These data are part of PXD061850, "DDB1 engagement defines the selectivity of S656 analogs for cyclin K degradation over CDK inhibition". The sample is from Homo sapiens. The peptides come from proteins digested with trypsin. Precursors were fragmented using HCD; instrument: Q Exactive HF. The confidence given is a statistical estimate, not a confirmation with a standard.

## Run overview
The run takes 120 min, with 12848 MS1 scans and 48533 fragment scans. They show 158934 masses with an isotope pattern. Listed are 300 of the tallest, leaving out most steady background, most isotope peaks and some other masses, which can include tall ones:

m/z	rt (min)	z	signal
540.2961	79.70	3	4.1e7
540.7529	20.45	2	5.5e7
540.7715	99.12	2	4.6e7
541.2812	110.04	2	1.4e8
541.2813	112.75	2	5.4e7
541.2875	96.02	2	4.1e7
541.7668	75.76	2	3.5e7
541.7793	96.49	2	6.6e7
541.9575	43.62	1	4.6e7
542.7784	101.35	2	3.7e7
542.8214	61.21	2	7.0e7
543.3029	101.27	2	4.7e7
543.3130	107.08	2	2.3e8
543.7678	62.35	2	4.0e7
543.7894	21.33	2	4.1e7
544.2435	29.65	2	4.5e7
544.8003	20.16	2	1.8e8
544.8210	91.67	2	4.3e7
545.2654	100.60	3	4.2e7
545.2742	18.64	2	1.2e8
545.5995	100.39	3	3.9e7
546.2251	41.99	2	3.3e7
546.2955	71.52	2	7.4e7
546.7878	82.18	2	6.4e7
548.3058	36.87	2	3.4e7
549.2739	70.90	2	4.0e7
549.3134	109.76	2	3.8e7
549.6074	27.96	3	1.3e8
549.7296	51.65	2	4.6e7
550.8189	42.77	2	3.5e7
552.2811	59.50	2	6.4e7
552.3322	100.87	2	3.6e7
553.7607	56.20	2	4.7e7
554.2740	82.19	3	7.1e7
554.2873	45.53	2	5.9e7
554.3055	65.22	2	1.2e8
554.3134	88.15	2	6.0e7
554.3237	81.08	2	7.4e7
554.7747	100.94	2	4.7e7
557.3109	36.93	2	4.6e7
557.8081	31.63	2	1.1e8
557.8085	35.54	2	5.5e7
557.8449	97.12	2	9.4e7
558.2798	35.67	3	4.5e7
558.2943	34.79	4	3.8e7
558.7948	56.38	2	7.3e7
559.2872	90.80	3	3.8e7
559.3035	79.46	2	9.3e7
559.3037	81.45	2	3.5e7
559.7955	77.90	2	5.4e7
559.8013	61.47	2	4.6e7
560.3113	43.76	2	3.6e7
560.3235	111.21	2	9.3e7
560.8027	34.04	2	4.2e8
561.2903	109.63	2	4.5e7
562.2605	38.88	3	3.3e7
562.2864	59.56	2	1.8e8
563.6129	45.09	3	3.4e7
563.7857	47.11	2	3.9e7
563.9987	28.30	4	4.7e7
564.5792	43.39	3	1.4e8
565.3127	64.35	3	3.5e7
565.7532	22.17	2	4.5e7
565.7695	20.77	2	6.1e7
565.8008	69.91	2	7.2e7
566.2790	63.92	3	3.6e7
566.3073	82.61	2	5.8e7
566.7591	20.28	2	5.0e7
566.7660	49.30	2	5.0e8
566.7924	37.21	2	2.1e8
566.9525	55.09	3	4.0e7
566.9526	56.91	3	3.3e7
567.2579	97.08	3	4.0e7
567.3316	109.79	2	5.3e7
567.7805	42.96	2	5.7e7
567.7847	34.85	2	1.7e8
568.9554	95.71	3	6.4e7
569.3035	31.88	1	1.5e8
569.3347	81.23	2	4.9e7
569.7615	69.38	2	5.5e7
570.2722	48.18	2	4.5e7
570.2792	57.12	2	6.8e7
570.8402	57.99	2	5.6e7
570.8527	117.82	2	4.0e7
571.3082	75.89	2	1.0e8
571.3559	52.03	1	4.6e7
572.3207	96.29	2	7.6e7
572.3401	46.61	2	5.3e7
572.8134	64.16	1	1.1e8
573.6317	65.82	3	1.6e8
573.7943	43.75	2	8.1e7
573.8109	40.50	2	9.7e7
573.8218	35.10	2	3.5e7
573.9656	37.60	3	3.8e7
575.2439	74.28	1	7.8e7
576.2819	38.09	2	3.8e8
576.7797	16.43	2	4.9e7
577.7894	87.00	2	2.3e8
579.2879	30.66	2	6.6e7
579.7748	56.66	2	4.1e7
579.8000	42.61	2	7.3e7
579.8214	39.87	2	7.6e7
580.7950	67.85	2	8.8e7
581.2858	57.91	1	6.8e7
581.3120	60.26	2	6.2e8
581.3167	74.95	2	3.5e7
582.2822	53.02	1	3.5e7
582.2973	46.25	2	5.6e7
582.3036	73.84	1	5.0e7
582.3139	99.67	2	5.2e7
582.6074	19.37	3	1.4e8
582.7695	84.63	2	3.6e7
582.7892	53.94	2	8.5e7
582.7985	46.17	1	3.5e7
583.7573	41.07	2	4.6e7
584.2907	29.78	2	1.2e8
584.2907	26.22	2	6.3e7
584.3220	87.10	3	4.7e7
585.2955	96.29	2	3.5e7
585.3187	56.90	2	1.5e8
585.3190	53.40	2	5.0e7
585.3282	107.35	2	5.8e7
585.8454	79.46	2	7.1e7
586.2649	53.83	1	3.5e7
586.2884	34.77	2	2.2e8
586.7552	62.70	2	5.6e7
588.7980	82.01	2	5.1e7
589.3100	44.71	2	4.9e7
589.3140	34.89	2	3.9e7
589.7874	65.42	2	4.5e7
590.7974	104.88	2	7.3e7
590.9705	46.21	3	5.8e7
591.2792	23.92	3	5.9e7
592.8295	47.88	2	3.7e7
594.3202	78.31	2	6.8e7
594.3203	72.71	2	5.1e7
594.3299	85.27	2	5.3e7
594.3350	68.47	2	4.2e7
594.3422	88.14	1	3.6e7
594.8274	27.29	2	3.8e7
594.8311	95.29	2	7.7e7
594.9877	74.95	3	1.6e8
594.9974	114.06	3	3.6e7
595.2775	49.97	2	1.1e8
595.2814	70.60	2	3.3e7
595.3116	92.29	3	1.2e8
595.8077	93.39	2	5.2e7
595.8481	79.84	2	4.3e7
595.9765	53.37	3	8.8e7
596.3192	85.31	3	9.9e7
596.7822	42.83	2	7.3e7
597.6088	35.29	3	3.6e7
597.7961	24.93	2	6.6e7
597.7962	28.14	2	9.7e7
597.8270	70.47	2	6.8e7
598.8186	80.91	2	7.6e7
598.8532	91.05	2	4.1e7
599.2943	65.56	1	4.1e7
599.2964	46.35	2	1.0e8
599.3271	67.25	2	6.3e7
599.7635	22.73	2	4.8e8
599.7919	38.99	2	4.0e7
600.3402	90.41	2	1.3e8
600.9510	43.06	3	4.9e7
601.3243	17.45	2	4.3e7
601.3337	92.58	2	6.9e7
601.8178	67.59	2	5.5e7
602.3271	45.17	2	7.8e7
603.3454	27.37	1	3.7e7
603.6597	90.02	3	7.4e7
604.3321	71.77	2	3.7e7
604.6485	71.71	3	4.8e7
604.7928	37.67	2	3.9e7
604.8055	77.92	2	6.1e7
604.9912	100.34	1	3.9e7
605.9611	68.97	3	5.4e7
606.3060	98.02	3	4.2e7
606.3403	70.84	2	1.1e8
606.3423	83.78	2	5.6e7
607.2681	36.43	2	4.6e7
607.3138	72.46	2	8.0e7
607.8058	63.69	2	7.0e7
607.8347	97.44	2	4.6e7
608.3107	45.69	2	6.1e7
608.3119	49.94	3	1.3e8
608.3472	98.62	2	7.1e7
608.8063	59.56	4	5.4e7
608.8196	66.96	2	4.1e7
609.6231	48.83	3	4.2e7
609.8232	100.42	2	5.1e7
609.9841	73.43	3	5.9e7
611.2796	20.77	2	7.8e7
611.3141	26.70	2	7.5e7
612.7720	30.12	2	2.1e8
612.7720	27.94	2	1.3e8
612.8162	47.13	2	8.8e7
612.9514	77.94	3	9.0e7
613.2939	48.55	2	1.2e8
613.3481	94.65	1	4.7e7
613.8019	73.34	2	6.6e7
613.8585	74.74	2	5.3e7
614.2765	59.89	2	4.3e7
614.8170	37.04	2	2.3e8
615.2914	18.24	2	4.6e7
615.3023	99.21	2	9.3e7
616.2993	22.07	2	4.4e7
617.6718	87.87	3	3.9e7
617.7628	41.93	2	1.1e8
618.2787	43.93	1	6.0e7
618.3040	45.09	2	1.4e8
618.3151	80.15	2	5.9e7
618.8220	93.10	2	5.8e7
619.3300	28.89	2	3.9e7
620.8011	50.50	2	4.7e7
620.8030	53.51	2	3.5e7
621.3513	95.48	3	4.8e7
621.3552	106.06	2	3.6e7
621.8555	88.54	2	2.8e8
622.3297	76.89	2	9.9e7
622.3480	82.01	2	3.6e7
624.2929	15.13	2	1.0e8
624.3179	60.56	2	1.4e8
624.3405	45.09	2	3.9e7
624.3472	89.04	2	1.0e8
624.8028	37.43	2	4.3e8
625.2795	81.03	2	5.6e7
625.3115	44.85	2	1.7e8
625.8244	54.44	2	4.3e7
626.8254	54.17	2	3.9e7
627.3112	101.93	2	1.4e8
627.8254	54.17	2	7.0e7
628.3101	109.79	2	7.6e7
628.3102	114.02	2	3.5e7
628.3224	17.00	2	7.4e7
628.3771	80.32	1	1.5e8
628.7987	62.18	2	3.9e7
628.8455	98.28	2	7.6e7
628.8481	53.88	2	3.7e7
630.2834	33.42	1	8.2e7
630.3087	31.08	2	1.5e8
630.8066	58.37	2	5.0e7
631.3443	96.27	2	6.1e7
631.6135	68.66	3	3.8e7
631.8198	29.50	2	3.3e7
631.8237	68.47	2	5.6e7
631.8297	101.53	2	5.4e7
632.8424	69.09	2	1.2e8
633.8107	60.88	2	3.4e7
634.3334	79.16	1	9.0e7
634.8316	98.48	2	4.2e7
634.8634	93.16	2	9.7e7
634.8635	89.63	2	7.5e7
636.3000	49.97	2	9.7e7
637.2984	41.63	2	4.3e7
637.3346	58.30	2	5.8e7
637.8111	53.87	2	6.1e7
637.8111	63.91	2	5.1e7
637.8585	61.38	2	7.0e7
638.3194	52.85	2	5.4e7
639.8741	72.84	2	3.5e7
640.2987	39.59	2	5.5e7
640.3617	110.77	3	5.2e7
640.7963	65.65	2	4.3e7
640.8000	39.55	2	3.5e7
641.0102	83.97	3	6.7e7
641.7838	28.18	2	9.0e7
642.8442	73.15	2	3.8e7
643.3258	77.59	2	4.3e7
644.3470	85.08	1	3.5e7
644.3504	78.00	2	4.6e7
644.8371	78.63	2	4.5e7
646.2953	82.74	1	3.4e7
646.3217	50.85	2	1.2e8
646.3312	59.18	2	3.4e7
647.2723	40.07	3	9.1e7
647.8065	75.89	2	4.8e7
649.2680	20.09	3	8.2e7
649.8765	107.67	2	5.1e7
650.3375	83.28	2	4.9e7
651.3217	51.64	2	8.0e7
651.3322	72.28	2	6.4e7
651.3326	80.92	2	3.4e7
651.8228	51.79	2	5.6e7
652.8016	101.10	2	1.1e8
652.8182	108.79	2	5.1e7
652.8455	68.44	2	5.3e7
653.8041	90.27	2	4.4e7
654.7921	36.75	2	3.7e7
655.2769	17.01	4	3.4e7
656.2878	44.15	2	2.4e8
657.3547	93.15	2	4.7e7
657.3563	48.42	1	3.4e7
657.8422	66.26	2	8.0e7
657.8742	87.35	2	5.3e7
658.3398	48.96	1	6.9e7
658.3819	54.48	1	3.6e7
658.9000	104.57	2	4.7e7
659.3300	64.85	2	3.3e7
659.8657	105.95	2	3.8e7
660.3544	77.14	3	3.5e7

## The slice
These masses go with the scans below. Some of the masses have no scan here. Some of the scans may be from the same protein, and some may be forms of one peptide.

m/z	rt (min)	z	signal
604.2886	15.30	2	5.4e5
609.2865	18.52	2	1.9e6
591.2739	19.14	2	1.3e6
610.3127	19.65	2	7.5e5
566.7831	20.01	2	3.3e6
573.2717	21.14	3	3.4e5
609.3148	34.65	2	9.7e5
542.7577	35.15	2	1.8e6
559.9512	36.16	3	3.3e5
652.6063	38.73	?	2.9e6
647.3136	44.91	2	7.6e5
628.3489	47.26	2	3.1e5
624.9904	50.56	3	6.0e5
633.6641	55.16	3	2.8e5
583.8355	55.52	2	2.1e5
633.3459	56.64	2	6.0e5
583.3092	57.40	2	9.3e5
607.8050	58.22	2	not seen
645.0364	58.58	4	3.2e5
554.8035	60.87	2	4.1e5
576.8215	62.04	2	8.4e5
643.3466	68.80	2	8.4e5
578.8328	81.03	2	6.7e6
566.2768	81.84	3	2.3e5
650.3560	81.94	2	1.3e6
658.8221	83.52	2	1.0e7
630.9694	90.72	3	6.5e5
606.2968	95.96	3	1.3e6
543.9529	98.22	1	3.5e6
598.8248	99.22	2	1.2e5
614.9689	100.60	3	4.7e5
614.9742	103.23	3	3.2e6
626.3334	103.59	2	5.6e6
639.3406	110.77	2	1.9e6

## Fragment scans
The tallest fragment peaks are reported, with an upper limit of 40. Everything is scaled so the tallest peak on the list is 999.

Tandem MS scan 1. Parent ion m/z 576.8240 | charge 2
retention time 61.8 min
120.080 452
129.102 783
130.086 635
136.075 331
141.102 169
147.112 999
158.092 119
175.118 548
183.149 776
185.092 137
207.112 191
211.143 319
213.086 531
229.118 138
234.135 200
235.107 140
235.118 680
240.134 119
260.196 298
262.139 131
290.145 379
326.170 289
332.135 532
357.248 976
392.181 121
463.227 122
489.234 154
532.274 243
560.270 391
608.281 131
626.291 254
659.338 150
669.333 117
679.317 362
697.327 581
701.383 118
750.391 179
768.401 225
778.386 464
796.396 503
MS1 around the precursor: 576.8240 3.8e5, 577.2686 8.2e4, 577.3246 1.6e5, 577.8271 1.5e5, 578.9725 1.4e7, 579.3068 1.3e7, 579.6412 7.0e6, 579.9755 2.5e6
Ions assigned: 147.112 (y1) | 260.196 (y2) | 357.248 (y3) | 235.118 (b2) | 463.227 (b4) | 626.291 (b5) | 697.327 (b6) | 796.396 (b7) | 129.102 (y1-H2O) | 130.086 (y1-NH3) | 332.135 (b3-H2O) | 608.281 (b5-H2O) | 679.317 (b6-H2O) | 778.386 (b7-H2O) | 669.333 (a6) | 768.401 (a7) | 183.149 (int. PI-CO) | 185.092 (int. PD-CO) | 207.112 (int. YA-CO) | 211.143 (int. PI) | 213.086 (int. PD) | 229.118 (int. DI) | 235.107 (int. YA) | 326.170 (int. PDI) | 392.181 (int. DIY) | 489.234 (int. PDIY) | 560.270 (int. PDIYA) | 659.338 (int. PDIYAV) | 136.075 (immonium Y)
Peptide call: HPDIYAVPIK
Assignment confidence: confident
Source protein: Tight junction protein 2 (TJP2, Q9UDY2)

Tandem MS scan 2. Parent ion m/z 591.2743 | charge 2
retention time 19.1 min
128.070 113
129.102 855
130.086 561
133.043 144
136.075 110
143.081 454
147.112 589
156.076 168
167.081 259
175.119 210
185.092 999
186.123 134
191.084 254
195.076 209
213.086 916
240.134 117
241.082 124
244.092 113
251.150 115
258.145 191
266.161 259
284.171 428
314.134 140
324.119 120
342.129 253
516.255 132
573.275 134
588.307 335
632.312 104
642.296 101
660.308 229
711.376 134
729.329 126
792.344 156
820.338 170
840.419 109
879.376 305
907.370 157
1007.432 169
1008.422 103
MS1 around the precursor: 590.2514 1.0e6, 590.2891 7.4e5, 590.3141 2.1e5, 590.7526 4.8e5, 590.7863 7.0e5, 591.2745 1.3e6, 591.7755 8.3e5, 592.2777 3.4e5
Ions assigned: 147.112 (y1) | 516.255 (b4) | 573.275 (b5) | 660.308 (b6) | 820.338 (b7) | 907.370 (b8) | 129.102 (y1-H2O) | 130.086 (y1-NH3) | 258.145 (y2-NH3) | 642.296 (b6-H2O) | 632.312 (a6) | 792.344 (a7) | 879.376 (a8) | 133.043 (immonium C(cam))
Peptide call: (+26.02)-RGFEGSC(+57.02)SQK
Assignment confidence: likely
Source protein: 17S U2 SnRNP complex component HTATSF1 (HTATSF1, O43719), if the peptide is right

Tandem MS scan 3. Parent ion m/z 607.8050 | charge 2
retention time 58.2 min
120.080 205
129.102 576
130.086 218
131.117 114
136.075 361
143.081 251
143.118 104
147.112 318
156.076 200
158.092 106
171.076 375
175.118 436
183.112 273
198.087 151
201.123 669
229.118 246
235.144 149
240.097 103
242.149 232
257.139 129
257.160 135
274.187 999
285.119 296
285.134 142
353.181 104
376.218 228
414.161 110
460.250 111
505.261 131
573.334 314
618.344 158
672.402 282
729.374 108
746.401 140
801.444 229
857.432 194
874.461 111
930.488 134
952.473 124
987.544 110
Ions assigned: 175.118 (y1) | 274.187 (y2) | 460.250 (y4) | 573.334 (y5) | 672.402 (y6) | 801.444 (y7) | 930.488 (y8) | 171.076 (b2) | 285.119 (b3) | 414.161 (b4) | 158.092 (y1-NH3) | 257.160 (y2-NH3) | 143.081 (a2) | 201.123 (int. EV-CO) | 229.118 (int. EV)
Peptide call: (+26.02)-SGNEEVLADVR
Assignment confidence: probable
Source protein: Glutamine-dependent NAD(+) synthetase (NADSYN1, Q6IA69)

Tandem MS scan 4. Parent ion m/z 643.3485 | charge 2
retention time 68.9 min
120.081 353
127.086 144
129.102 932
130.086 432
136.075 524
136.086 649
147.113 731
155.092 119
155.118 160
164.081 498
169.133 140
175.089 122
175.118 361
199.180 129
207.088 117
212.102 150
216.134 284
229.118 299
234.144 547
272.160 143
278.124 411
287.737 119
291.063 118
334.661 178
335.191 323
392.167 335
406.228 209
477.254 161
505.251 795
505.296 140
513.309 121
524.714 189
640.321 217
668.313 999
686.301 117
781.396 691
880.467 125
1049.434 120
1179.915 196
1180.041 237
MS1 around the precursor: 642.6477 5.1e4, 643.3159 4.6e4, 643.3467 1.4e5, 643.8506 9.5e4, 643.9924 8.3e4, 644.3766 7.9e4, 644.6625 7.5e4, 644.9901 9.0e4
Ions assigned: 147.113 (y1) | 234.144 (y2) | 335.191 (y3) | 406.228 (y4) | 505.296 (y5) | 164.081 (b1) | 278.124 (b2) | 392.167 (b3) | 505.251 (b4) | 668.313 (b5) | 334.661 (b5++) | 781.396 (b6) | 880.467 (b7) | 129.102 (y1-H2O) | 130.086 (y1-NH3) | 216.134 (y2-H2O) | 136.086 (a1) | 477.254 (a4) | 640.321 (a5) | 272.160 (int. VAT) | 136.075 (immonium Y)
Peptide call: (+26.02)-HNNLYLVATSK
Assignment confidence: probable
Source protein: AP-1 complex subunit mu-1 (AP1M1, Q9BXS5)

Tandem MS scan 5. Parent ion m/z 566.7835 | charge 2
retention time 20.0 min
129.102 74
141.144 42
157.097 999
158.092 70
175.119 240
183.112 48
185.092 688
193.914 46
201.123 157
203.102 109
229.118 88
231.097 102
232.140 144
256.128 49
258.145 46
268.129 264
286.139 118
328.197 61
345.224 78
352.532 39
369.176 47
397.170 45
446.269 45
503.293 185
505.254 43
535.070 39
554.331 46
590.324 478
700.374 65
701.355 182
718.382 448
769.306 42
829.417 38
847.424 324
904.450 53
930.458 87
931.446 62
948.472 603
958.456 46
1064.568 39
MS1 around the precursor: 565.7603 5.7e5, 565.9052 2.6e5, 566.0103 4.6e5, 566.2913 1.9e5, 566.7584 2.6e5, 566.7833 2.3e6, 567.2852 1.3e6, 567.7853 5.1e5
Ions assigned: 175.119 (y1) | 345.224 (y3) | 446.269 (y4) | 503.293 (y5) | 590.324 (y6) | 718.382 (y7) | 847.424 (y8) | 948.472 (y9) | 185.092 (b2) | 286.139 (b3) | 158.092 (y1-NH3) | 328.197 (y3-NH3) | 700.374 (y7-H2O) | 701.355 (y7-NH3) | 829.417 (y8-H2O) | 930.458 (y9-H2O) | 931.446 (y9-NH3) | 268.129 (b3-H2O) | 397.170 (b4-H2O) | 157.097 (a2) | 258.145 (a3) | 203.102 (int. TE-CO) | 231.097 (int. TE)
Peptide call: (+26.02)-SATEQSGTGIR
Assignment confidence: likely
Source protein: Apoptosis-inducing factor 1, mitochondrial (AIFM1, O95831), if the peptide is right

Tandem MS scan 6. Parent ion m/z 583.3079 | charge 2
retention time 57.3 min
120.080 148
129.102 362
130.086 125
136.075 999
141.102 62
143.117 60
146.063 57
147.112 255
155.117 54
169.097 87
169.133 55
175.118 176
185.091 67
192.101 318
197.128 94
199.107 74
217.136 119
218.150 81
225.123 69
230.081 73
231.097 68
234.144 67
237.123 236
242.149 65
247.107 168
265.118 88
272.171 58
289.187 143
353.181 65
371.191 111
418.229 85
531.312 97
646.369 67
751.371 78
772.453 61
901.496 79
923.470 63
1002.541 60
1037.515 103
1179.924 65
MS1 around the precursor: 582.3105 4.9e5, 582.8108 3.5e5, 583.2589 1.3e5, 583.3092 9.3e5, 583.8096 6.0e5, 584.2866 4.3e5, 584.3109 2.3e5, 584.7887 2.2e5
Ions assigned: 147.112 (y1) | 218.150 (y2) | 289.187 (y3) | 418.229 (y4) | 531.312 (y5) | 772.453 (y7) | 901.496 (y8) | 1002.541 (y9) | 265.118 (b2) | 129.102 (y1-H2O) | 130.086 (y1-NH3) | 247.107 (b2-H2O) | 237.123 (a2) | 231.097 (int. TE) | 242.149 (int. LQ) | 353.181 (int. ELQ-H2O) | 371.191 (int. ELQ) | 136.075 (immonium Y)
Peptide call: YTELQLEAAK
Assignment confidence: confident
Source protein: RNA-binding protein 26 (RBM26, Q5T8P6)

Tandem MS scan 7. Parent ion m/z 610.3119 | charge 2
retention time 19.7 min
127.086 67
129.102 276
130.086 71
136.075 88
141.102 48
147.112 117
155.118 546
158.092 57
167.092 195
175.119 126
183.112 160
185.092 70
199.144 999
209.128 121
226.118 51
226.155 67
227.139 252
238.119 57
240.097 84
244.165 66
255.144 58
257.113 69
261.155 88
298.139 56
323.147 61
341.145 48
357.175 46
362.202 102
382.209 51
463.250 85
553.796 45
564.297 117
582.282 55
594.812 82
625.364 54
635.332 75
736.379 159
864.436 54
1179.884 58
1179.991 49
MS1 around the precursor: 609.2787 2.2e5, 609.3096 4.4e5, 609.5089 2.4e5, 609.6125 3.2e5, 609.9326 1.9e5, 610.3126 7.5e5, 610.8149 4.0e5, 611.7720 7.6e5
Ions assigned: 147.112 (y1) | 261.155 (y2) | 362.202 (y3) | 463.250 (y4) | 564.297 (y5) | 635.332 (y6) | 736.379 (y7) | 864.436 (y8) | 227.139 (b2) | 129.102 (y1-H2O) | 130.086 (y1-NH3) | 209.128 (b2-H2O) | 199.144 (a2) | 357.175 (int. VEQ)
Peptide call: (+26.02)-TVEQTATTTNK
Assignment confidence: probable
Source protein: U2 small nuclear ribonucleoprotein B'' (SNRPB2, P08579)

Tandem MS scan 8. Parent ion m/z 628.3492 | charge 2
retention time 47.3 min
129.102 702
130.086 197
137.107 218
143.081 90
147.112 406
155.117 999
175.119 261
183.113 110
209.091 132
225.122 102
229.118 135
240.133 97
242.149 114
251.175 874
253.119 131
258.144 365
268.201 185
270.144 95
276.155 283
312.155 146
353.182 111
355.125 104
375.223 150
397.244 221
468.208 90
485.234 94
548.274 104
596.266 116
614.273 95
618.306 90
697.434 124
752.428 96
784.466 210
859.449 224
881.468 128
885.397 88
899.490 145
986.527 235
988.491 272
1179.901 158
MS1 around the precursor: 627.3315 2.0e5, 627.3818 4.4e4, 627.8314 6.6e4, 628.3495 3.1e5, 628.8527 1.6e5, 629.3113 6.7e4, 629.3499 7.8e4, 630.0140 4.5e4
Ions assigned: 147.112 (y1) | 276.155 (y2) | 375.223 (y3) | 618.306 (y5) | 859.449 (y7) | 988.491 (y8) | 268.201 (b2) | 397.244 (b3) | 752.428 (b6) | 881.468 (b7) | 129.102 (y1-H2O) | 130.086 (y1-NH3) | 258.144 (y2-H2O) | 251.175 (b2-NH3) | 229.118 (int. EV) | 242.149 (int. LQ) | 485.234 (int. ELQN)
Peptide call: (+26.02)-LKELQNEVEK
Assignment confidence: probable
Source protein: Polyadenylate-binding protein 2 (PABPN1, Q86U42) (or a close relative)

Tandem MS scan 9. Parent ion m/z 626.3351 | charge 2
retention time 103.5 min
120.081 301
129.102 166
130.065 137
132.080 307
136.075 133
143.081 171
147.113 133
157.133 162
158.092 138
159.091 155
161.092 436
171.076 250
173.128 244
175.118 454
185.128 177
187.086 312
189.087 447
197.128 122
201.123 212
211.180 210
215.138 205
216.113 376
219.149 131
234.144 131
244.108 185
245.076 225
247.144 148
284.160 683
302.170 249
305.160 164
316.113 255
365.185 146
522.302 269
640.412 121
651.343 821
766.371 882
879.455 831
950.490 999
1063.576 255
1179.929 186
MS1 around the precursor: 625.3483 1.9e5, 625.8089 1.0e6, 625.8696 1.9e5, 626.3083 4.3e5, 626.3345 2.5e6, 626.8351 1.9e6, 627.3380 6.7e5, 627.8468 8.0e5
Ions assigned: 175.118 (y1) | 522.302 (y4) | 651.343 (y5) | 766.371 (y6) | 879.455 (y7) | 950.490 (y8) | 1063.576 (y9) | 189.087 (b2) | 302.170 (b3) | 158.092 (y1-NH3) | 305.160 (y2-NH3) | 171.076 (b2-H2O) | 284.160 (b3-H2O) | 161.092 (a2) | 157.133 (int. LA-CO) | 173.128 (int. SL-CO) | 185.128 (int. LA) | 201.123 (int. SL) | 245.076 (int. DE) | 120.081 (immonium F)
Peptide call: TSLALDESLFR
Assignment confidence: confident
Source protein: Polyadenylate-binding protein 2 (PABPN1, Q86U42) (or a close relative)

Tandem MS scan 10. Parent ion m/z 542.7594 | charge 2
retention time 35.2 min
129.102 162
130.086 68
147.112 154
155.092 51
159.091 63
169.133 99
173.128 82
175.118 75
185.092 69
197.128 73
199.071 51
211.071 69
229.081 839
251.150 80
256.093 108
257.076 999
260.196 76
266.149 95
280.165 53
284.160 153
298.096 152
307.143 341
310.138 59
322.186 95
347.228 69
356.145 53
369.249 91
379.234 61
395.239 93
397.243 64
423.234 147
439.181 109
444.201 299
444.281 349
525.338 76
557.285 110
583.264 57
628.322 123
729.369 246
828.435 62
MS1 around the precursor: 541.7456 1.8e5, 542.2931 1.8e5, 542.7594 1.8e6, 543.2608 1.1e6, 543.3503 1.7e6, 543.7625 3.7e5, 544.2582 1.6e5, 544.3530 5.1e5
Ions assigned: 147.112 (y1) | 307.143 (y2) | 444.201 (y3) | 557.285 (y4) | 628.322 (y5) | 729.369 (y6) | 828.435 (y7) | 257.076 (b2) | 356.145 (b3) | 129.102 (y1-H2O) | 130.086 (y1-NH3) | 439.181 (b4-H2O) | 229.081 (a2) | 251.150 (int. LH) | 298.096 (int. HC(+57.02)) | 322.186 (int. ALH) | 423.234 (int. TALH)
Peptide call: (+26.02)-DDVTALHC(+57.02)K
Assignment confidence: probable
Source protein: Signal recognition particle subunit SRP72 (SRP72, O76094)

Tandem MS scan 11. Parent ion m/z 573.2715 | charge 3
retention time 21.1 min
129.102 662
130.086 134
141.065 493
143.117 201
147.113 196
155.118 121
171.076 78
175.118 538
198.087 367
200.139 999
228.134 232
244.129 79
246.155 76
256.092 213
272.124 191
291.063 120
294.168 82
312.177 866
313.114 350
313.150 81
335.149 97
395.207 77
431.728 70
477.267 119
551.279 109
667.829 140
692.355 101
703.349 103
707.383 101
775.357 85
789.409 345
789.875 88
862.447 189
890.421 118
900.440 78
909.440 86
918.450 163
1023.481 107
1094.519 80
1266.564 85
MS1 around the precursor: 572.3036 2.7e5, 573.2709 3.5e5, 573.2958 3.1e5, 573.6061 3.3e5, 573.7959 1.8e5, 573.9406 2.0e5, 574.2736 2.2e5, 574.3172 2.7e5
Ions assigned: 175.118 (y1) | 312.177 (y2) | 862.447 (y7) | 431.728 (y7++) | 667.829 (y11++) | 703.349 (y12++) | 141.065 (b2) | 198.087 (b3) | 313.114 (b4) | 294.168 (y2-H2O) | 551.279 (int. PPLQD)
Peptide call: (+26.02)-GGGDANSDRPPLQDHR
Assignment confidence: possible
Source protein: RNA polymerase II-associated protein 1 (RPAP1, Q9BWH6), if the peptide is right

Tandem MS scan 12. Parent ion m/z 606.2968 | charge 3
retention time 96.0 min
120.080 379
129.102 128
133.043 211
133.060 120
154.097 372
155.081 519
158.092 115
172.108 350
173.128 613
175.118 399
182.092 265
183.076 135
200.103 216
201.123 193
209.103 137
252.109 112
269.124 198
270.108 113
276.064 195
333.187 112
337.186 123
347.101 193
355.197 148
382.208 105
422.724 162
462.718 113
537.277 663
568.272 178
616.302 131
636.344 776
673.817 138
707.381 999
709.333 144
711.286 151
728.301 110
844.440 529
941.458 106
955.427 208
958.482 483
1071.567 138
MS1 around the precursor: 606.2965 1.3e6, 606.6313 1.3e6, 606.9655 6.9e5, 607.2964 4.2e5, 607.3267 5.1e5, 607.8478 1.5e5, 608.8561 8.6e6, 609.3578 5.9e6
Ions assigned: 175.118 (y1) | 333.187 (y3) | 537.277 (y5) | 636.344 (y6) | 707.381 (y7) | 844.440 (y8) | 422.724 (y8++) | 958.482 (y9) | 1071.567 (y10) | 616.302 (y11++) | 673.817 (y12++) | 709.333 (y13++) | 200.103 (b2) | 158.092 (y1-NH3) | 941.458 (y9-NH3) | 182.092 (b2-H2O) | 183.076 (b2-NH3) | 269.124 (b3-H2O) | 270.108 (b3-NH3) | 382.208 (b4-H2O) | 568.272 (b6-H2O) | 728.301 (b7-H2O) | 955.427 (b9-H2O) | 172.108 (a2) | 173.128 (int. SL-CO) | 201.123 (int. SL) | 209.103 (int. HA) | 252.109 (int. NH) | 276.064 (int. DC(+57.02)) | 347.101 (int. ADC(+57.02)) | 120.080 (immonium F) | 133.043 (immonium C(cam))
Peptide call: QASLADC(+57.02)LNHAVGFASR
Assignment confidence: confident
Source protein: Exportin-T (XPOT, O43592)

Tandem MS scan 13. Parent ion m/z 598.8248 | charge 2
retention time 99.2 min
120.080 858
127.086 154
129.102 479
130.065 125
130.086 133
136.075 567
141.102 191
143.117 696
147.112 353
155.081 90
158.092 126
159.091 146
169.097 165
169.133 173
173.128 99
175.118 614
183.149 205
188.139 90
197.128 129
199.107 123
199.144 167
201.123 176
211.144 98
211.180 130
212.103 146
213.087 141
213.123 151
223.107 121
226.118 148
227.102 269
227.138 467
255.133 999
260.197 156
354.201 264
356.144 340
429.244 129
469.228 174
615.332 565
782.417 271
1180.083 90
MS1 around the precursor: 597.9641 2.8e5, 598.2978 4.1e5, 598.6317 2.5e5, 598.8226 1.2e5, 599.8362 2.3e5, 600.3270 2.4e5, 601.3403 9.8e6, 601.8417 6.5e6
Ions assigned: 147.112 (y1) | 260.197 (y2) | 615.332 (y5) | 255.133 (b2) | 354.201 (b3) | 129.102 (y1-H2O) | 130.086 (y1-NH3) | 227.138 (a2) | 356.144 (int. PEE) | 469.228 (int. PEEL)
Peptide call: (+26.02)-IDVLDPEELK
Assignment confidence: probable
Source protein: Protein PBDC1 (PBDC1, Q9BVG4)

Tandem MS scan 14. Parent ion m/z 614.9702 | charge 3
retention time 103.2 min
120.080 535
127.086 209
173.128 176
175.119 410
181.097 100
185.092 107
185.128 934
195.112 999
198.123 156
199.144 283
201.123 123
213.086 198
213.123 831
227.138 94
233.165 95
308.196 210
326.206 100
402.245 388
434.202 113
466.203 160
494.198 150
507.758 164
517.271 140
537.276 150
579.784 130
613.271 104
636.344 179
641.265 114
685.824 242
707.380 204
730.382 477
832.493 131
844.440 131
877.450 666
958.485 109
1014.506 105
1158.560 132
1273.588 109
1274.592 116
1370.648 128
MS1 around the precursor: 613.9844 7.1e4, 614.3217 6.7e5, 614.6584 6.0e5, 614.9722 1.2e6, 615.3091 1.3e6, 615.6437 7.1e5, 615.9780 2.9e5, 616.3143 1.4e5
Ions assigned: 175.119 (y1) | 537.276 (y5) | 636.344 (y6) | 707.380 (y7) | 844.440 (y8) | 958.485 (y9) | 127.086 (a1) | 198.123 (a2) | 120.080 (immonium F)
Peptide call: (+26.02)-QASLADC(+57.02)LNHAVGFASR
Assignment confidence: unlikely
Source protein: Exportin-T (XPOT, O43592), if the peptide is right

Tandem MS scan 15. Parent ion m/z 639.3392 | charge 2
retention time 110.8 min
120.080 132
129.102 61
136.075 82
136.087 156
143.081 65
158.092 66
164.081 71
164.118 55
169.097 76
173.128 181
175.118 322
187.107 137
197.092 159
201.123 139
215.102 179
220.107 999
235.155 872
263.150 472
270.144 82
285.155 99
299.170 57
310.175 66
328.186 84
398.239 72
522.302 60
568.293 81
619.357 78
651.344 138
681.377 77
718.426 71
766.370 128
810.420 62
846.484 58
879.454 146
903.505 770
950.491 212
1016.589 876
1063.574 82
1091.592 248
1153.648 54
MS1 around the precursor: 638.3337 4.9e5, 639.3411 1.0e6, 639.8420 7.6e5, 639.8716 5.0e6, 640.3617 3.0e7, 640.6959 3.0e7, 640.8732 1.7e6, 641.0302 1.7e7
Compared with scan 9, the neutral mass is about 26.01 Da heavier. Shared peaks include that scan's y1, y4, y5, y6, y7, y8 and y9. Shifted by that mass: that scan's b3 to 328.186.
Ions assigned: 175.118 (y1) | 522.302 (y4) | 651.344 (y5) | 766.370 (y6) | 879.454 (y7) | 950.491 (y8) | 1063.574 (y9) | 215.102 (b2) | 328.186 (b3) | 158.092 (y1-NH3) | 197.092 (b2-H2O) | 310.175 (b3-H2O) | 187.107 (a2) | 120.080 (immonium F)
Peptide call: (+26.02)-TSLALDESLFR
Assignment confidence: likely
Source protein: Polyadenylate-binding protein 2 (PABPN1, Q86U42) (or a close relative), if the peptide is right

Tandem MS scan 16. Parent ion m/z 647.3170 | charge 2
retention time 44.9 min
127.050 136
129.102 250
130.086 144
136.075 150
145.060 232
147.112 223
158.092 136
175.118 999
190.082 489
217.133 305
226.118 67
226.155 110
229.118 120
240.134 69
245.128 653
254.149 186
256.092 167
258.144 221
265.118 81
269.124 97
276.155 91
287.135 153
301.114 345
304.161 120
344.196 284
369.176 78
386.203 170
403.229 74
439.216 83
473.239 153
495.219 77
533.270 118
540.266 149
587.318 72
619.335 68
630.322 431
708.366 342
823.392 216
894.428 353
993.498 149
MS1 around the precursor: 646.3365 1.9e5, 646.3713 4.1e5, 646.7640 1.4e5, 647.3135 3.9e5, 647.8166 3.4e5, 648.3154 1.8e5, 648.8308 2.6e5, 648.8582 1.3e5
Ions assigned: 147.112 (y1) | 276.155 (y2) | 439.216 (y3) | 540.266 (y4) | 254.149 (b2) | 369.176 (b3) | 129.102 (y1-H2O) | 130.086 (y1-NH3) | 258.144 (y2-H2O) | 495.219 (b5-H2O) | 226.155 (a2) | 136.075 (immonium Y)
Peptide call: (+26.02)-LNDGSQITYEK
Assignment confidence: probable
Source protein: Apoptosis-inducing factor 1, mitochondrial (AIFM1, O95831)

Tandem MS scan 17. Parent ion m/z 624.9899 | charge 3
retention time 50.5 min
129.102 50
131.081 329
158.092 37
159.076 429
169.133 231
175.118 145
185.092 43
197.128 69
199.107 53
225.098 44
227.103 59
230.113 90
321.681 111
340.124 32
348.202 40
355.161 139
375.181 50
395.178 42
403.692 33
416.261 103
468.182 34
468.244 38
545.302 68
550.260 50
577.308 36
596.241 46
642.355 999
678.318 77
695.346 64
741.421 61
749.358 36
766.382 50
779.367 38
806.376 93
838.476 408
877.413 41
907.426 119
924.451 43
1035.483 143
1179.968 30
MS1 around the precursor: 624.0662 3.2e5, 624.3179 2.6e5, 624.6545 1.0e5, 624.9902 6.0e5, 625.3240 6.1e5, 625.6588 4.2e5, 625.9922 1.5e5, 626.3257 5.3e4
Ions assigned: 175.118 (y1) | 416.261 (y3) | 545.302 (y4) | 642.355 (y5) | 321.681 (y5++) | 741.421 (y6) | 838.476 (y7) | 159.076 (b2) | 230.113 (b3) | 577.308 (b6) | 779.367 (b8) | 907.426 (b9) | 1035.483 (b10) | 158.092 (y1-NH3) | 131.081 (a2) | 169.133 (int. PV-CO) | 197.128 (int. PV) | 199.107 (int. PE-CO) | 225.098 (int. HS) | 227.103 (int. PE) | 340.124 (int. HSD) | 348.202 (int. PLH) | 355.161 (int. PEQ) | 468.182 (int. HSDQ) | 468.244 (int. PEQL) | 550.260 (int. PLHSD) | 678.318 (int. PLHSDQ)
Peptide call: SAAPLHSDQQPVPEQLR
Assignment confidence: confident
Source protein: Diacylglycerol kinase zeta (DGKZ, Q13574)

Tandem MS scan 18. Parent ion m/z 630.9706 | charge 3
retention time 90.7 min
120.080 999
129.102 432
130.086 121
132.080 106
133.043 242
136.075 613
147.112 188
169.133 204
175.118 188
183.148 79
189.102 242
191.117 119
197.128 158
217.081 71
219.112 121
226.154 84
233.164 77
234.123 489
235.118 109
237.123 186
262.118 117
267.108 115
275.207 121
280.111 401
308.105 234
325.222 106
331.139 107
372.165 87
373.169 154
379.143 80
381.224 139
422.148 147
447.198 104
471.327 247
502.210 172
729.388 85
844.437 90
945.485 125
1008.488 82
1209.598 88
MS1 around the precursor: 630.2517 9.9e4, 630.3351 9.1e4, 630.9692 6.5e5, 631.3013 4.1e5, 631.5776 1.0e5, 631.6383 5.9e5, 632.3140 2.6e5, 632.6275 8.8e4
Ions assigned: 147.112 (y1) | 275.207 (y2) | 471.327 (y4) | 844.437 (y7) | 945.485 (y8) | 1209.598 (y10) | 262.118 (b2) | 422.148 (b3) | 129.102 (y1-H2O) | 130.086 (y1-NH3) | 234.123 (a2) | 169.133 (int. PV-CO) | 197.128 (int. PV) | 217.081 (int. TD) | 280.111 (int. FC(+57.02)-CO) | 308.105 (int. FC(+57.02)) | 325.222 (int. PVK) | 120.080 (immonium F) | 133.043 (immonium C(cam)) | 136.075 (immonium Y)
Peptide call: (+57.02)-GFC(+57.02)FITYTDEEPVKK
Assignment confidence: likely
Source protein: Heterogeneous nuclear ribonucleoprotein D-like (HNRNPDL, O14979), if the peptide is right

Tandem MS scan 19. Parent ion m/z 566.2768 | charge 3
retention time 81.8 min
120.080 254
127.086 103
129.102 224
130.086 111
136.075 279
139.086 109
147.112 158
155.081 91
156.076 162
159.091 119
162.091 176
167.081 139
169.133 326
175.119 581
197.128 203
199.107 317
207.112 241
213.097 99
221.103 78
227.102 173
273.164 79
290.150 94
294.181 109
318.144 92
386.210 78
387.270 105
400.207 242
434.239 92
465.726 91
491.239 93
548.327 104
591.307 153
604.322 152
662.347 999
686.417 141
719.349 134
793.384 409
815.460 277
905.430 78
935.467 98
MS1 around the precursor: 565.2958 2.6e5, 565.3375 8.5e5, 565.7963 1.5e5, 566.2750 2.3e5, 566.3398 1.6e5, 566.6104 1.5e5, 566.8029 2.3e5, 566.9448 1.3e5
Ions assigned: -
Peptide call: no peptide assigned

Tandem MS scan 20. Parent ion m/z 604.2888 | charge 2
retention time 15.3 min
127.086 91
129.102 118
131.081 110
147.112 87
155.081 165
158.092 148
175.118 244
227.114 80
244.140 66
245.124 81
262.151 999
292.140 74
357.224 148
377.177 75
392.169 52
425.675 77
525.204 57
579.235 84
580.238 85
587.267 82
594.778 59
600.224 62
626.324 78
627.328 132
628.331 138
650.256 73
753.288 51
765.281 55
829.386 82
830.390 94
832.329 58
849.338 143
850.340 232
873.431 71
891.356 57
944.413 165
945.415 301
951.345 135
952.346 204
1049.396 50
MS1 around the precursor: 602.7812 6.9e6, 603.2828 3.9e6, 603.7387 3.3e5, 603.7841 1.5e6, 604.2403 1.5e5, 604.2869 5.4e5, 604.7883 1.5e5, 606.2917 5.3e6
Ions assigned: 147.112 (y1) | 155.081 (b2) | 292.140 (b3) | 891.356 (b10) | 129.102 (y1-H2O) | 127.086 (a2)
Peptide call: (+26.02)-GAHPSGGADDVAK
Assignment confidence: unlikely
Source protein: Cytoskeleton-associated protein 4 (CKAP4, Q07065), if the peptide is right

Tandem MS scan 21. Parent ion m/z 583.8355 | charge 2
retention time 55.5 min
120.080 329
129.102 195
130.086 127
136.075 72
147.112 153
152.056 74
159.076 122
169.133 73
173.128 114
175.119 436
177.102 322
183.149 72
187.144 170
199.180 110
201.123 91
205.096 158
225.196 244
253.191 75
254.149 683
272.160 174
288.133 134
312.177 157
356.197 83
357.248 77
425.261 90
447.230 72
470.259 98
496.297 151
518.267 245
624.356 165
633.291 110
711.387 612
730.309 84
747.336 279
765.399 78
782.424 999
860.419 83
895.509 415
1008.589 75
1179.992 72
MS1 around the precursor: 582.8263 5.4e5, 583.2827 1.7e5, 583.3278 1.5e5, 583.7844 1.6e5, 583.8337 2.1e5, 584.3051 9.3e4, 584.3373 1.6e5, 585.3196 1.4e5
Ions assigned: 175.119 (y1) | 312.177 (y2) | 425.261 (y3) | 496.297 (y4) | 624.356 (y5) | 711.387 (y6) | 356.197 (y6++) | 782.424 (y7) | 895.509 (y8) | 1008.589 (y9) | 159.076 (b2) | 272.160 (b3) | 765.399 (y7-NH3) | 254.149 (b3-H2O) | 173.128 (int. SL-CO) | 201.123 (int. SL)
Peptide call: ASLLASQALHR
Assignment confidence: confident
Source protein: RNA polymerase II-associated protein 1 (RPAP1, Q9BWH6)
Likely co-fragmented peptide: GFTLNDAANSR (2+, m/z 583.28): 205.096 (b2) | 447.230 (y4) | 518.267 (y5) | 633.291 (y6) | 747.336 (y7) | 860.419 (y8)

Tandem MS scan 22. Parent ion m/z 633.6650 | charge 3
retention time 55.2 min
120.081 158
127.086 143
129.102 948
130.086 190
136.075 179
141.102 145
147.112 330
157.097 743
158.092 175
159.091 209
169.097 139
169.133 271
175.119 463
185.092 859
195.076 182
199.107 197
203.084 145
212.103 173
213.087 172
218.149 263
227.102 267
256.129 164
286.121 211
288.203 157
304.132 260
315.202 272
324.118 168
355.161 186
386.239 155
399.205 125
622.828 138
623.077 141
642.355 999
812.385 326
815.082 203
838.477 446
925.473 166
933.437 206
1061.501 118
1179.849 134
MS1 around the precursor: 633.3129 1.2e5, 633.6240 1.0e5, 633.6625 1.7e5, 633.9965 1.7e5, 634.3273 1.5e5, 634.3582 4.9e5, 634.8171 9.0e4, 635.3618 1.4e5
Ions assigned: 175.119 (y1) | 288.203 (y2) | 642.355 (y5) | 838.477 (y7) | 185.092 (b2) | 256.129 (b3) | 933.437 (b9) | 1061.501 (b10) | 158.092 (y1-NH3) | 157.097 (a2) | 355.161 (int. PEQ)
Peptide call: (+26.02)-SAAPLHSDQQPVPEQLR
Assignment confidence: unlikely
Source protein: Diacylglycerol kinase zeta (DGKZ, Q13574), if the peptide is right

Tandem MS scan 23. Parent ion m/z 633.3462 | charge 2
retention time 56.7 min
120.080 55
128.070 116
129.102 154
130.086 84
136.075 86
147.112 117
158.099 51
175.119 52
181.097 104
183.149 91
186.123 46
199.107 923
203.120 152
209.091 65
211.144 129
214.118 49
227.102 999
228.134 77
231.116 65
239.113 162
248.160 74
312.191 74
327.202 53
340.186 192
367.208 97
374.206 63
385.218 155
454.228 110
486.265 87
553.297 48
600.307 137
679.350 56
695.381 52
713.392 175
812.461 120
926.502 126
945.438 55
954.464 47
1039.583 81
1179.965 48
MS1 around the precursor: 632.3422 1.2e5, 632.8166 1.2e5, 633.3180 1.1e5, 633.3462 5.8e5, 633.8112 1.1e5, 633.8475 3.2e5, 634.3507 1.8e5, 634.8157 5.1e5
Ions assigned: 147.112 (y1) | 248.160 (y2) | 385.218 (y3) | 486.265 (y4) | 600.307 (y5) | 713.392 (y6) | 812.461 (y7) | 926.502 (y8) | 1039.583 (y9) | 227.102 (b2) | 340.186 (b3) | 454.228 (b4) | 553.297 (b5) | 129.102 (y1-H2O) | 130.086 (y1-NH3) | 367.208 (y3-H2O) | 695.381 (y6-H2O) | 209.091 (b2-H2O) | 128.070 (a1) | 199.107 (a2) | 312.191 (a3) | 186.123 (int. NV-CO) | 214.118 (int. NV) | 228.134 (int. LN) | 239.113 (int. TH) | 327.202 (int. LNV)
Peptide call: (+26.02)-EALNVINTHTK
Assignment confidence: probable
Source protein: Signal recognition particle subunit SRP72 (SRP72, O76094)

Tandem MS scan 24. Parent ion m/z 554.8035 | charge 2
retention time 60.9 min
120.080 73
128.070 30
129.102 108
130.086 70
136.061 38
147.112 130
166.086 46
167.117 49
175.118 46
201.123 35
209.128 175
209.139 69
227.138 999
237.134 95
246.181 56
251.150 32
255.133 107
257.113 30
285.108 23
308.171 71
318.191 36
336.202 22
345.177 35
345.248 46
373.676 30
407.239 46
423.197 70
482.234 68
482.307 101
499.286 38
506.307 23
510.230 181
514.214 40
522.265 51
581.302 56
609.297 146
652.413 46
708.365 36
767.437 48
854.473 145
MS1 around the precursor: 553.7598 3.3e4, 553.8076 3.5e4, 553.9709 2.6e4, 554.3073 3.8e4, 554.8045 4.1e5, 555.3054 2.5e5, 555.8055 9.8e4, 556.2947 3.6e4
Ions assigned: 147.112 (y1) | 246.181 (y2) | 345.248 (y3) | 482.307 (y4) | 652.413 (y6) | 767.437 (y7) | 854.473 (y8) | 255.133 (b2) | 514.214 (b5) | 129.102 (y1-H2O) | 130.086 (y1-NH3) | 373.676 (b7-H2O++) | 227.138 (a2) | 201.123 (int. LS) | 209.139 (int. HV-CO) | 237.134 (int. HV) | 251.150 (int. IH) | 308.171 (int. GIH) | 336.202 (int. HVV) | 407.239 (int. GIHV) | 423.197 (int. DGIH)
Peptide call: (+26.02)-DLSDGIHVVK
Assignment confidence: probable
Source protein: Cytoskeleton-associated protein 4 (CKAP4, Q07065)

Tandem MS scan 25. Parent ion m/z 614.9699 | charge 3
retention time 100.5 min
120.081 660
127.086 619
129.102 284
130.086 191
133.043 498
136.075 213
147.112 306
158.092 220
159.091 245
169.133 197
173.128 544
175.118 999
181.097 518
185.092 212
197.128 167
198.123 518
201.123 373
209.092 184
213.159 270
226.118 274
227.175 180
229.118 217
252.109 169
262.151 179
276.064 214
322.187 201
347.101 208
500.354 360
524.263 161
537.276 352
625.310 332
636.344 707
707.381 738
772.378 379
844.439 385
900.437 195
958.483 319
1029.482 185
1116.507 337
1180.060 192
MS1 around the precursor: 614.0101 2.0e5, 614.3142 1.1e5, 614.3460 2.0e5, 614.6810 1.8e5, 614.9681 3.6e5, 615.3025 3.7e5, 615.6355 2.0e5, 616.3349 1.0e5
Against scan 12, this peptide measures about 26.02 Da heavier. Recurring here: that scan's y1, y5, y6, y7, y8 and y9. Moved by the same mass: that scan's b2 to 226.118.
Ions assigned: 175.118 (y1) | 262.151 (y2) | 537.276 (y5) | 636.344 (y6) | 707.381 (y7) | 844.439 (y8) | 958.483 (y9) | 226.118 (b2) | 158.092 (y1-NH3) | 209.092 (b2-NH3) | 127.086 (a1) | 198.123 (a2) | 173.128 (int. SL-CO) | 201.123 (int. SL) | 252.109 (int. NH) | 276.064 (int. DC(+57.02)) | 347.101 (int. ADC(+57.02)) | 120.081 (immonium F) | 133.043 (immonium C(cam))
Peptide call: (+26.02)-QASLADC(+57.02)LNHAVGFASR
Assignment confidence: likely
Source protein: Exportin-T (XPOT, O43592), if the peptide is right

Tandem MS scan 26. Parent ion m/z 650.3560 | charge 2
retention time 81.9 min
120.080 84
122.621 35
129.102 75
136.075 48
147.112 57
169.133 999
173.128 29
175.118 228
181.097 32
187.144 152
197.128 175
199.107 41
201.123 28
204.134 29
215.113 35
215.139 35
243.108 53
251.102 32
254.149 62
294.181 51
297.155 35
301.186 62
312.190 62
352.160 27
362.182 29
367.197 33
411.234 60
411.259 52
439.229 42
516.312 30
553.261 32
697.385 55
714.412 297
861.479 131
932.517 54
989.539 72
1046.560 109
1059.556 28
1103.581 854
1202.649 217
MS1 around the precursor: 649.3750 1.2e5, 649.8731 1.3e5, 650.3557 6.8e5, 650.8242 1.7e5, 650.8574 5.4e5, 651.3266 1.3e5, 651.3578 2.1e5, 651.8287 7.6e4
Ions assigned: 175.118 (y1) | 516.312 (y4) | 714.412 (y6) | 861.479 (y7) | 932.517 (y8) | 989.539 (y9) | 1046.560 (y10) | 1103.581 (y11) | 1202.649 (y12) | 197.128 (b2) | 254.149 (b3) | 439.229 (b6) | 697.385 (y6-NH3) | 169.133 (a2) | 411.234 (a6) | 181.097 (int. PT-H2O) | 187.144 (int. TI-CO) | 199.107 (int. PT) | 215.139 (int. TI) | 243.108 (int. GGGA) | 294.181 (int. PTI-H2O) | 312.190 (int. PTI) | 411.259 (int. PTIV) | 120.080 (immonium F)
Peptide call: PVGGGAFPTIVER
Assignment confidence: confident
Source protein: Protein disulfide-isomerase A6 (PDIA6, Q15084)

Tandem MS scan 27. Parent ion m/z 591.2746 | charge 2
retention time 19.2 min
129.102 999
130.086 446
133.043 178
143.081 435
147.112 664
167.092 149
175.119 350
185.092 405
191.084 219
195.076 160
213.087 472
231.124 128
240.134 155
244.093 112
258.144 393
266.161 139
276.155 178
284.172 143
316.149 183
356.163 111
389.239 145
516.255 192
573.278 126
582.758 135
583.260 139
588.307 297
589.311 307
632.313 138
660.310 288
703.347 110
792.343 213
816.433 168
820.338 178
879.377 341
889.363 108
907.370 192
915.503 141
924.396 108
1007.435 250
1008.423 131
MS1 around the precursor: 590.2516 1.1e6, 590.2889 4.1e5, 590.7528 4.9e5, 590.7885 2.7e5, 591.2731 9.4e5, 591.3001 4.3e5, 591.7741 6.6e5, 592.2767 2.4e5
Ions assigned: 147.112 (y1) | 516.255 (b4) | 573.278 (b5) | 660.310 (b6) | 820.338 (b7) | 907.370 (b8) | 129.102 (y1-H2O) | 130.086 (y1-NH3) | 258.144 (y2-NH3) | 889.363 (b8-H2O) | 632.313 (a6) | 792.343 (a7) | 879.377 (a8) | 582.758 (precursor-NH3++) | 133.043 (immonium C(cam)) | 583.260 (precursor-NH3++ 13C)
Peptide call: (+26.02)-RGFEGSC(+57.02)SQK
Assignment confidence: likely
Source protein: 17S U2 SnRNP complex component HTATSF1 (HTATSF1, O43719), if the peptide is right

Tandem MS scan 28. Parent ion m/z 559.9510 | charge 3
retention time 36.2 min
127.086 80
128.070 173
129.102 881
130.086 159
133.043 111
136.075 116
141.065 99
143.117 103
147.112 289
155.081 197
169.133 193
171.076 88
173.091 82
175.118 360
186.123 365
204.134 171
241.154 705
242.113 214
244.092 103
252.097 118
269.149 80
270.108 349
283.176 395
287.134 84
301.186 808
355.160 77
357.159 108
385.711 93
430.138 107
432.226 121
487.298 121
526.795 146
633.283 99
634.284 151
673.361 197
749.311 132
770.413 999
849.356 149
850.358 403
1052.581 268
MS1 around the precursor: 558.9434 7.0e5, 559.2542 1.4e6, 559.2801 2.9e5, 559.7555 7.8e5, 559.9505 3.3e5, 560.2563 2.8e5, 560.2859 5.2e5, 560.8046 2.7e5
Ions assigned: 175.118 (y1) | 487.298 (y5) | 673.361 (y7) | 770.413 (y8) | 385.711 (y8++) | 1052.581 (y11) | 526.795 (y11++) | 270.108 (b2) | 430.138 (b3) | 252.097 (b2-H2O) | 128.070 (a1) | 242.113 (a2) | 283.176 (int. PGK) | 355.160 (int. PGEA) | 357.159 (int. C(+57.02)PV) | 133.043 (immonium C(cam))
Peptide call: (+26.02)-ENC(+57.02)PVPGKPGEAVAAR
Assignment confidence: unlikely
Source protein: Thymidine kinase, cytosolic (TK1, P04183), if the peptide is right

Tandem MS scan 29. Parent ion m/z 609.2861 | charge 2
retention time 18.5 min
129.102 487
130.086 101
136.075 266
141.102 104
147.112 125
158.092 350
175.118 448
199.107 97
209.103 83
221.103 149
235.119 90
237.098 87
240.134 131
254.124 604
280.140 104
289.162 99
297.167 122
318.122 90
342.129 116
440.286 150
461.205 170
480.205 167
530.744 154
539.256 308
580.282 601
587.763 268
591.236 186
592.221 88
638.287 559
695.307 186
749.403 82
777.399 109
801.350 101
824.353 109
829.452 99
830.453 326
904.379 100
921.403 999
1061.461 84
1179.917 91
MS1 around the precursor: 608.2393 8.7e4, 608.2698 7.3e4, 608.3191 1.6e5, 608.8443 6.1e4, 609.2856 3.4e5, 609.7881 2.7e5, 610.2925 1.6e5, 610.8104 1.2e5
Ions assigned: 175.118 (y1) | 289.162 (y3) | 580.282 (y5) | 695.307 (y6) | 824.353 (y7) | 921.403 (y8) | 461.205 (y8++) | 539.256 (y9++) | 297.167 (b2) | 638.287 (b5) | 801.350 (b6) | 158.092 (y1-NH3) | 904.379 (y8-NH3) | 530.744 (y9-NH3++) | 280.140 (b2-NH3) | 342.129 (int. PED) | 136.075 (immonium Y)
Peptide call: (+26.02)-NRPEDYQGGR
Assignment confidence: probable
Source protein: Protein disulfide-isomerase A6 (PDIA6, Q15084)

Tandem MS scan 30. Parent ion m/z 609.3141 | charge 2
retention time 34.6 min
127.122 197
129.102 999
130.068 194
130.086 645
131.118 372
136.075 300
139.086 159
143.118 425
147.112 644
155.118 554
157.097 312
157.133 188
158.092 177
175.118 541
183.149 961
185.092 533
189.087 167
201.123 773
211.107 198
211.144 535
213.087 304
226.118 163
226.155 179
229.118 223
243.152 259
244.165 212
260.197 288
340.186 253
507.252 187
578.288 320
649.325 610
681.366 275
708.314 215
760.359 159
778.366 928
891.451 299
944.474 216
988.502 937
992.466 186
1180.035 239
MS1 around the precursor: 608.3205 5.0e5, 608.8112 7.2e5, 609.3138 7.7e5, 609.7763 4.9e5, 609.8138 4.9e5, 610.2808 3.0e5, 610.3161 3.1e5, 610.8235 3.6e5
Ions assigned: 147.112 (y1) | 260.197 (y2) | 992.466 (y9) | 155.118 (b1) | 226.155 (b2) | 129.102 (y1-H2O) | 130.086 (y1-NH3) | 127.122 (a1)
Peptide call: (+26.02)-KALETC(+57.02)GGDLK
Assignment confidence: unlikely
Source protein: Elongation factor Ts, mitochondrial (TSFM, P43897), if the peptide is right

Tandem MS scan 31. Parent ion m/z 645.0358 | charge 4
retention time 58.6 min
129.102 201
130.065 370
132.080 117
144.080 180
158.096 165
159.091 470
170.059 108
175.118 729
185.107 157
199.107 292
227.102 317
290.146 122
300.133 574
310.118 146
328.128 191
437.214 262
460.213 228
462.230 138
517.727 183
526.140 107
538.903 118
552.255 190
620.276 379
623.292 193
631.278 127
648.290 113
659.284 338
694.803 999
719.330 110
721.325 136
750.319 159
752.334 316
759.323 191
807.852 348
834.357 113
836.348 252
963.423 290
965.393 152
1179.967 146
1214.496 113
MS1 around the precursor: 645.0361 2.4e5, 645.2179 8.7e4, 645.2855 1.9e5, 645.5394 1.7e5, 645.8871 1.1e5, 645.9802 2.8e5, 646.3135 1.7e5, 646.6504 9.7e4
Ions assigned: 175.118 (y1) | 290.146 (y2) | 462.230 (y4) | 648.290 (y6) | 460.213 (y8++) | 517.727 (y9++) | 694.803 (y13++) | 759.323 (y14++) | 807.852 (y15++) | 538.903 (y15+++) | 552.255 (b4) | 623.292 (b5) | 752.334 (b6) | 963.423 (b8) | 750.319 (y14-H2O++) | 199.107 (int. EP-CO) | 227.102 (int. EP) | 437.214 (int. DLHA) | 159.091 (immonium W)
Peptide call: WDLHAEPNPEAGPEDRDEGATDR
Assignment confidence: confident
Source protein: Diacylglycerol kinase zeta (DGKZ, Q13574)

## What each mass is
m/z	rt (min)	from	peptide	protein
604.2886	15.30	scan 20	(+26.02)-GAHPSGGADDVAK (only a guess)	CKAP4, if the peptide is right
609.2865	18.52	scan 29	(+26.02)-NRPEDYQGGR	PDIA6
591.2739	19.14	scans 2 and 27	(+26.02)-RGFEGSC(+57.02)SQK (uncertain)	HTATSF1, if the peptide is right
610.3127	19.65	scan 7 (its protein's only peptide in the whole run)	(+26.02)-TVEQTATTTNK	SNRPB2 (rests on one peptide)
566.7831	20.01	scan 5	(+26.02)-SATEQSGTGIR (uncertain)	AIFM1, if the peptide is right
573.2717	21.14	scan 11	(+26.02)-GGGDANSDRPPLQDHR (only a guess)	RPAP1, if the peptide is right
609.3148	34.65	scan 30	(+26.02)-KALETC(+57.02)GGDLK (only a guess)	TSFM, if the peptide is right
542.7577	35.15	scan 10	(+26.02)-DDVTALHC(+57.02)K	SRP72
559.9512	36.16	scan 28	(+26.02)-ENC(+57.02)PVPGKPGEAVAAR (only a guess)	TK1, if the peptide is right
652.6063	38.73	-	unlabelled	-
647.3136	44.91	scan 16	(+26.02)-LNDGSQITYEK	AIFM1
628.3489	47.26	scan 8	(+26.02)-LKELQNEVEK	PABPN1 (or a close relative)
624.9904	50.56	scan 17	SAAPLHSDQQPVPEQLR	DGKZ
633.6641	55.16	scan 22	(+26.02)-SAAPLHSDQQPVPEQLR (only a guess)	DGKZ, if the peptide is right
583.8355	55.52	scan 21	ASLLASQALHR	RPAP1
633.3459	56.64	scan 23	(+26.02)-EALNVINTHTK	SRP72
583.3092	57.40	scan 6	YTELQLEAAK	RBM26
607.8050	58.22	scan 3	(+26.02)-SGNEEVLADVR	NADSYN1
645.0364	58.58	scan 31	WDLHAEPNPEAGPEDRDEGATDR	DGKZ
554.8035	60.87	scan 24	(+26.02)-DLSDGIHVVK	CKAP4
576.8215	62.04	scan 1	HPDIYAVPIK	TJP2
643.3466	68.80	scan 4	(+26.02)-HNNLYLVATSK	AP1M1
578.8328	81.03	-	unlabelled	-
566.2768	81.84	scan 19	unlabelled	-
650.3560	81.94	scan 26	PVGGGAFPTIVER	PDIA6
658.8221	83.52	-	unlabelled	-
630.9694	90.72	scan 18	(+57.02)-GFC(+57.02)FITYTDEEPVKK (uncertain)	HNRNPDL, if the peptide is right
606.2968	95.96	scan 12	QASLADC(+57.02)LNHAVGFASR	XPOT
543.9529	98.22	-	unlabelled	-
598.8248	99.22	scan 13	(+26.02)-IDVLDPEELK	PBDC1
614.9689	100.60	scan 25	(+26.02)-QASLADC(+57.02)LNHAVGFASR (uncertain)	XPOT, if the peptide is right
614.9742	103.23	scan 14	(+26.02)-QASLADC(+57.02)LNHAVGFASR (only a guess)	XPOT, if the peptide is right
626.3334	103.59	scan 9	TSLALDESLFR	PABPN1 (or a close relative)
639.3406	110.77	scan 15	(+26.02)-TSLALDESLFR (uncertain)	PABPN1 (or a close relative), if the peptide is right

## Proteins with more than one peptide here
- Scans 8 and 9: 2 peptides of Polyadenylate-binding protein 2 (PABPN1, Q86U42). These scans cover residues 136-145 and 228-238 of its 306 residues. Each could also come from a close relative. Scan 15 may belong here too.
- Scans 10 and 23: 2 peptides of Signal recognition particle subunit SRP72 (SRP72, O76094). These scans cover residues 43-51 and 63-73 of its 671 residues.
- Scans 17 and 31: 2 peptides of Diacylglycerol kinase zeta (DGKZ, Q13574). These scans cover residues 419-441 and 629-645 of its 928 residues. Scan 22 may belong here too.
- Scans 26 and 29: 2 peptides of Protein disulfide-isomerase A6 (PDIA6, Q15084). These scans cover residues 109-118 and 397-409 of its 440 residues.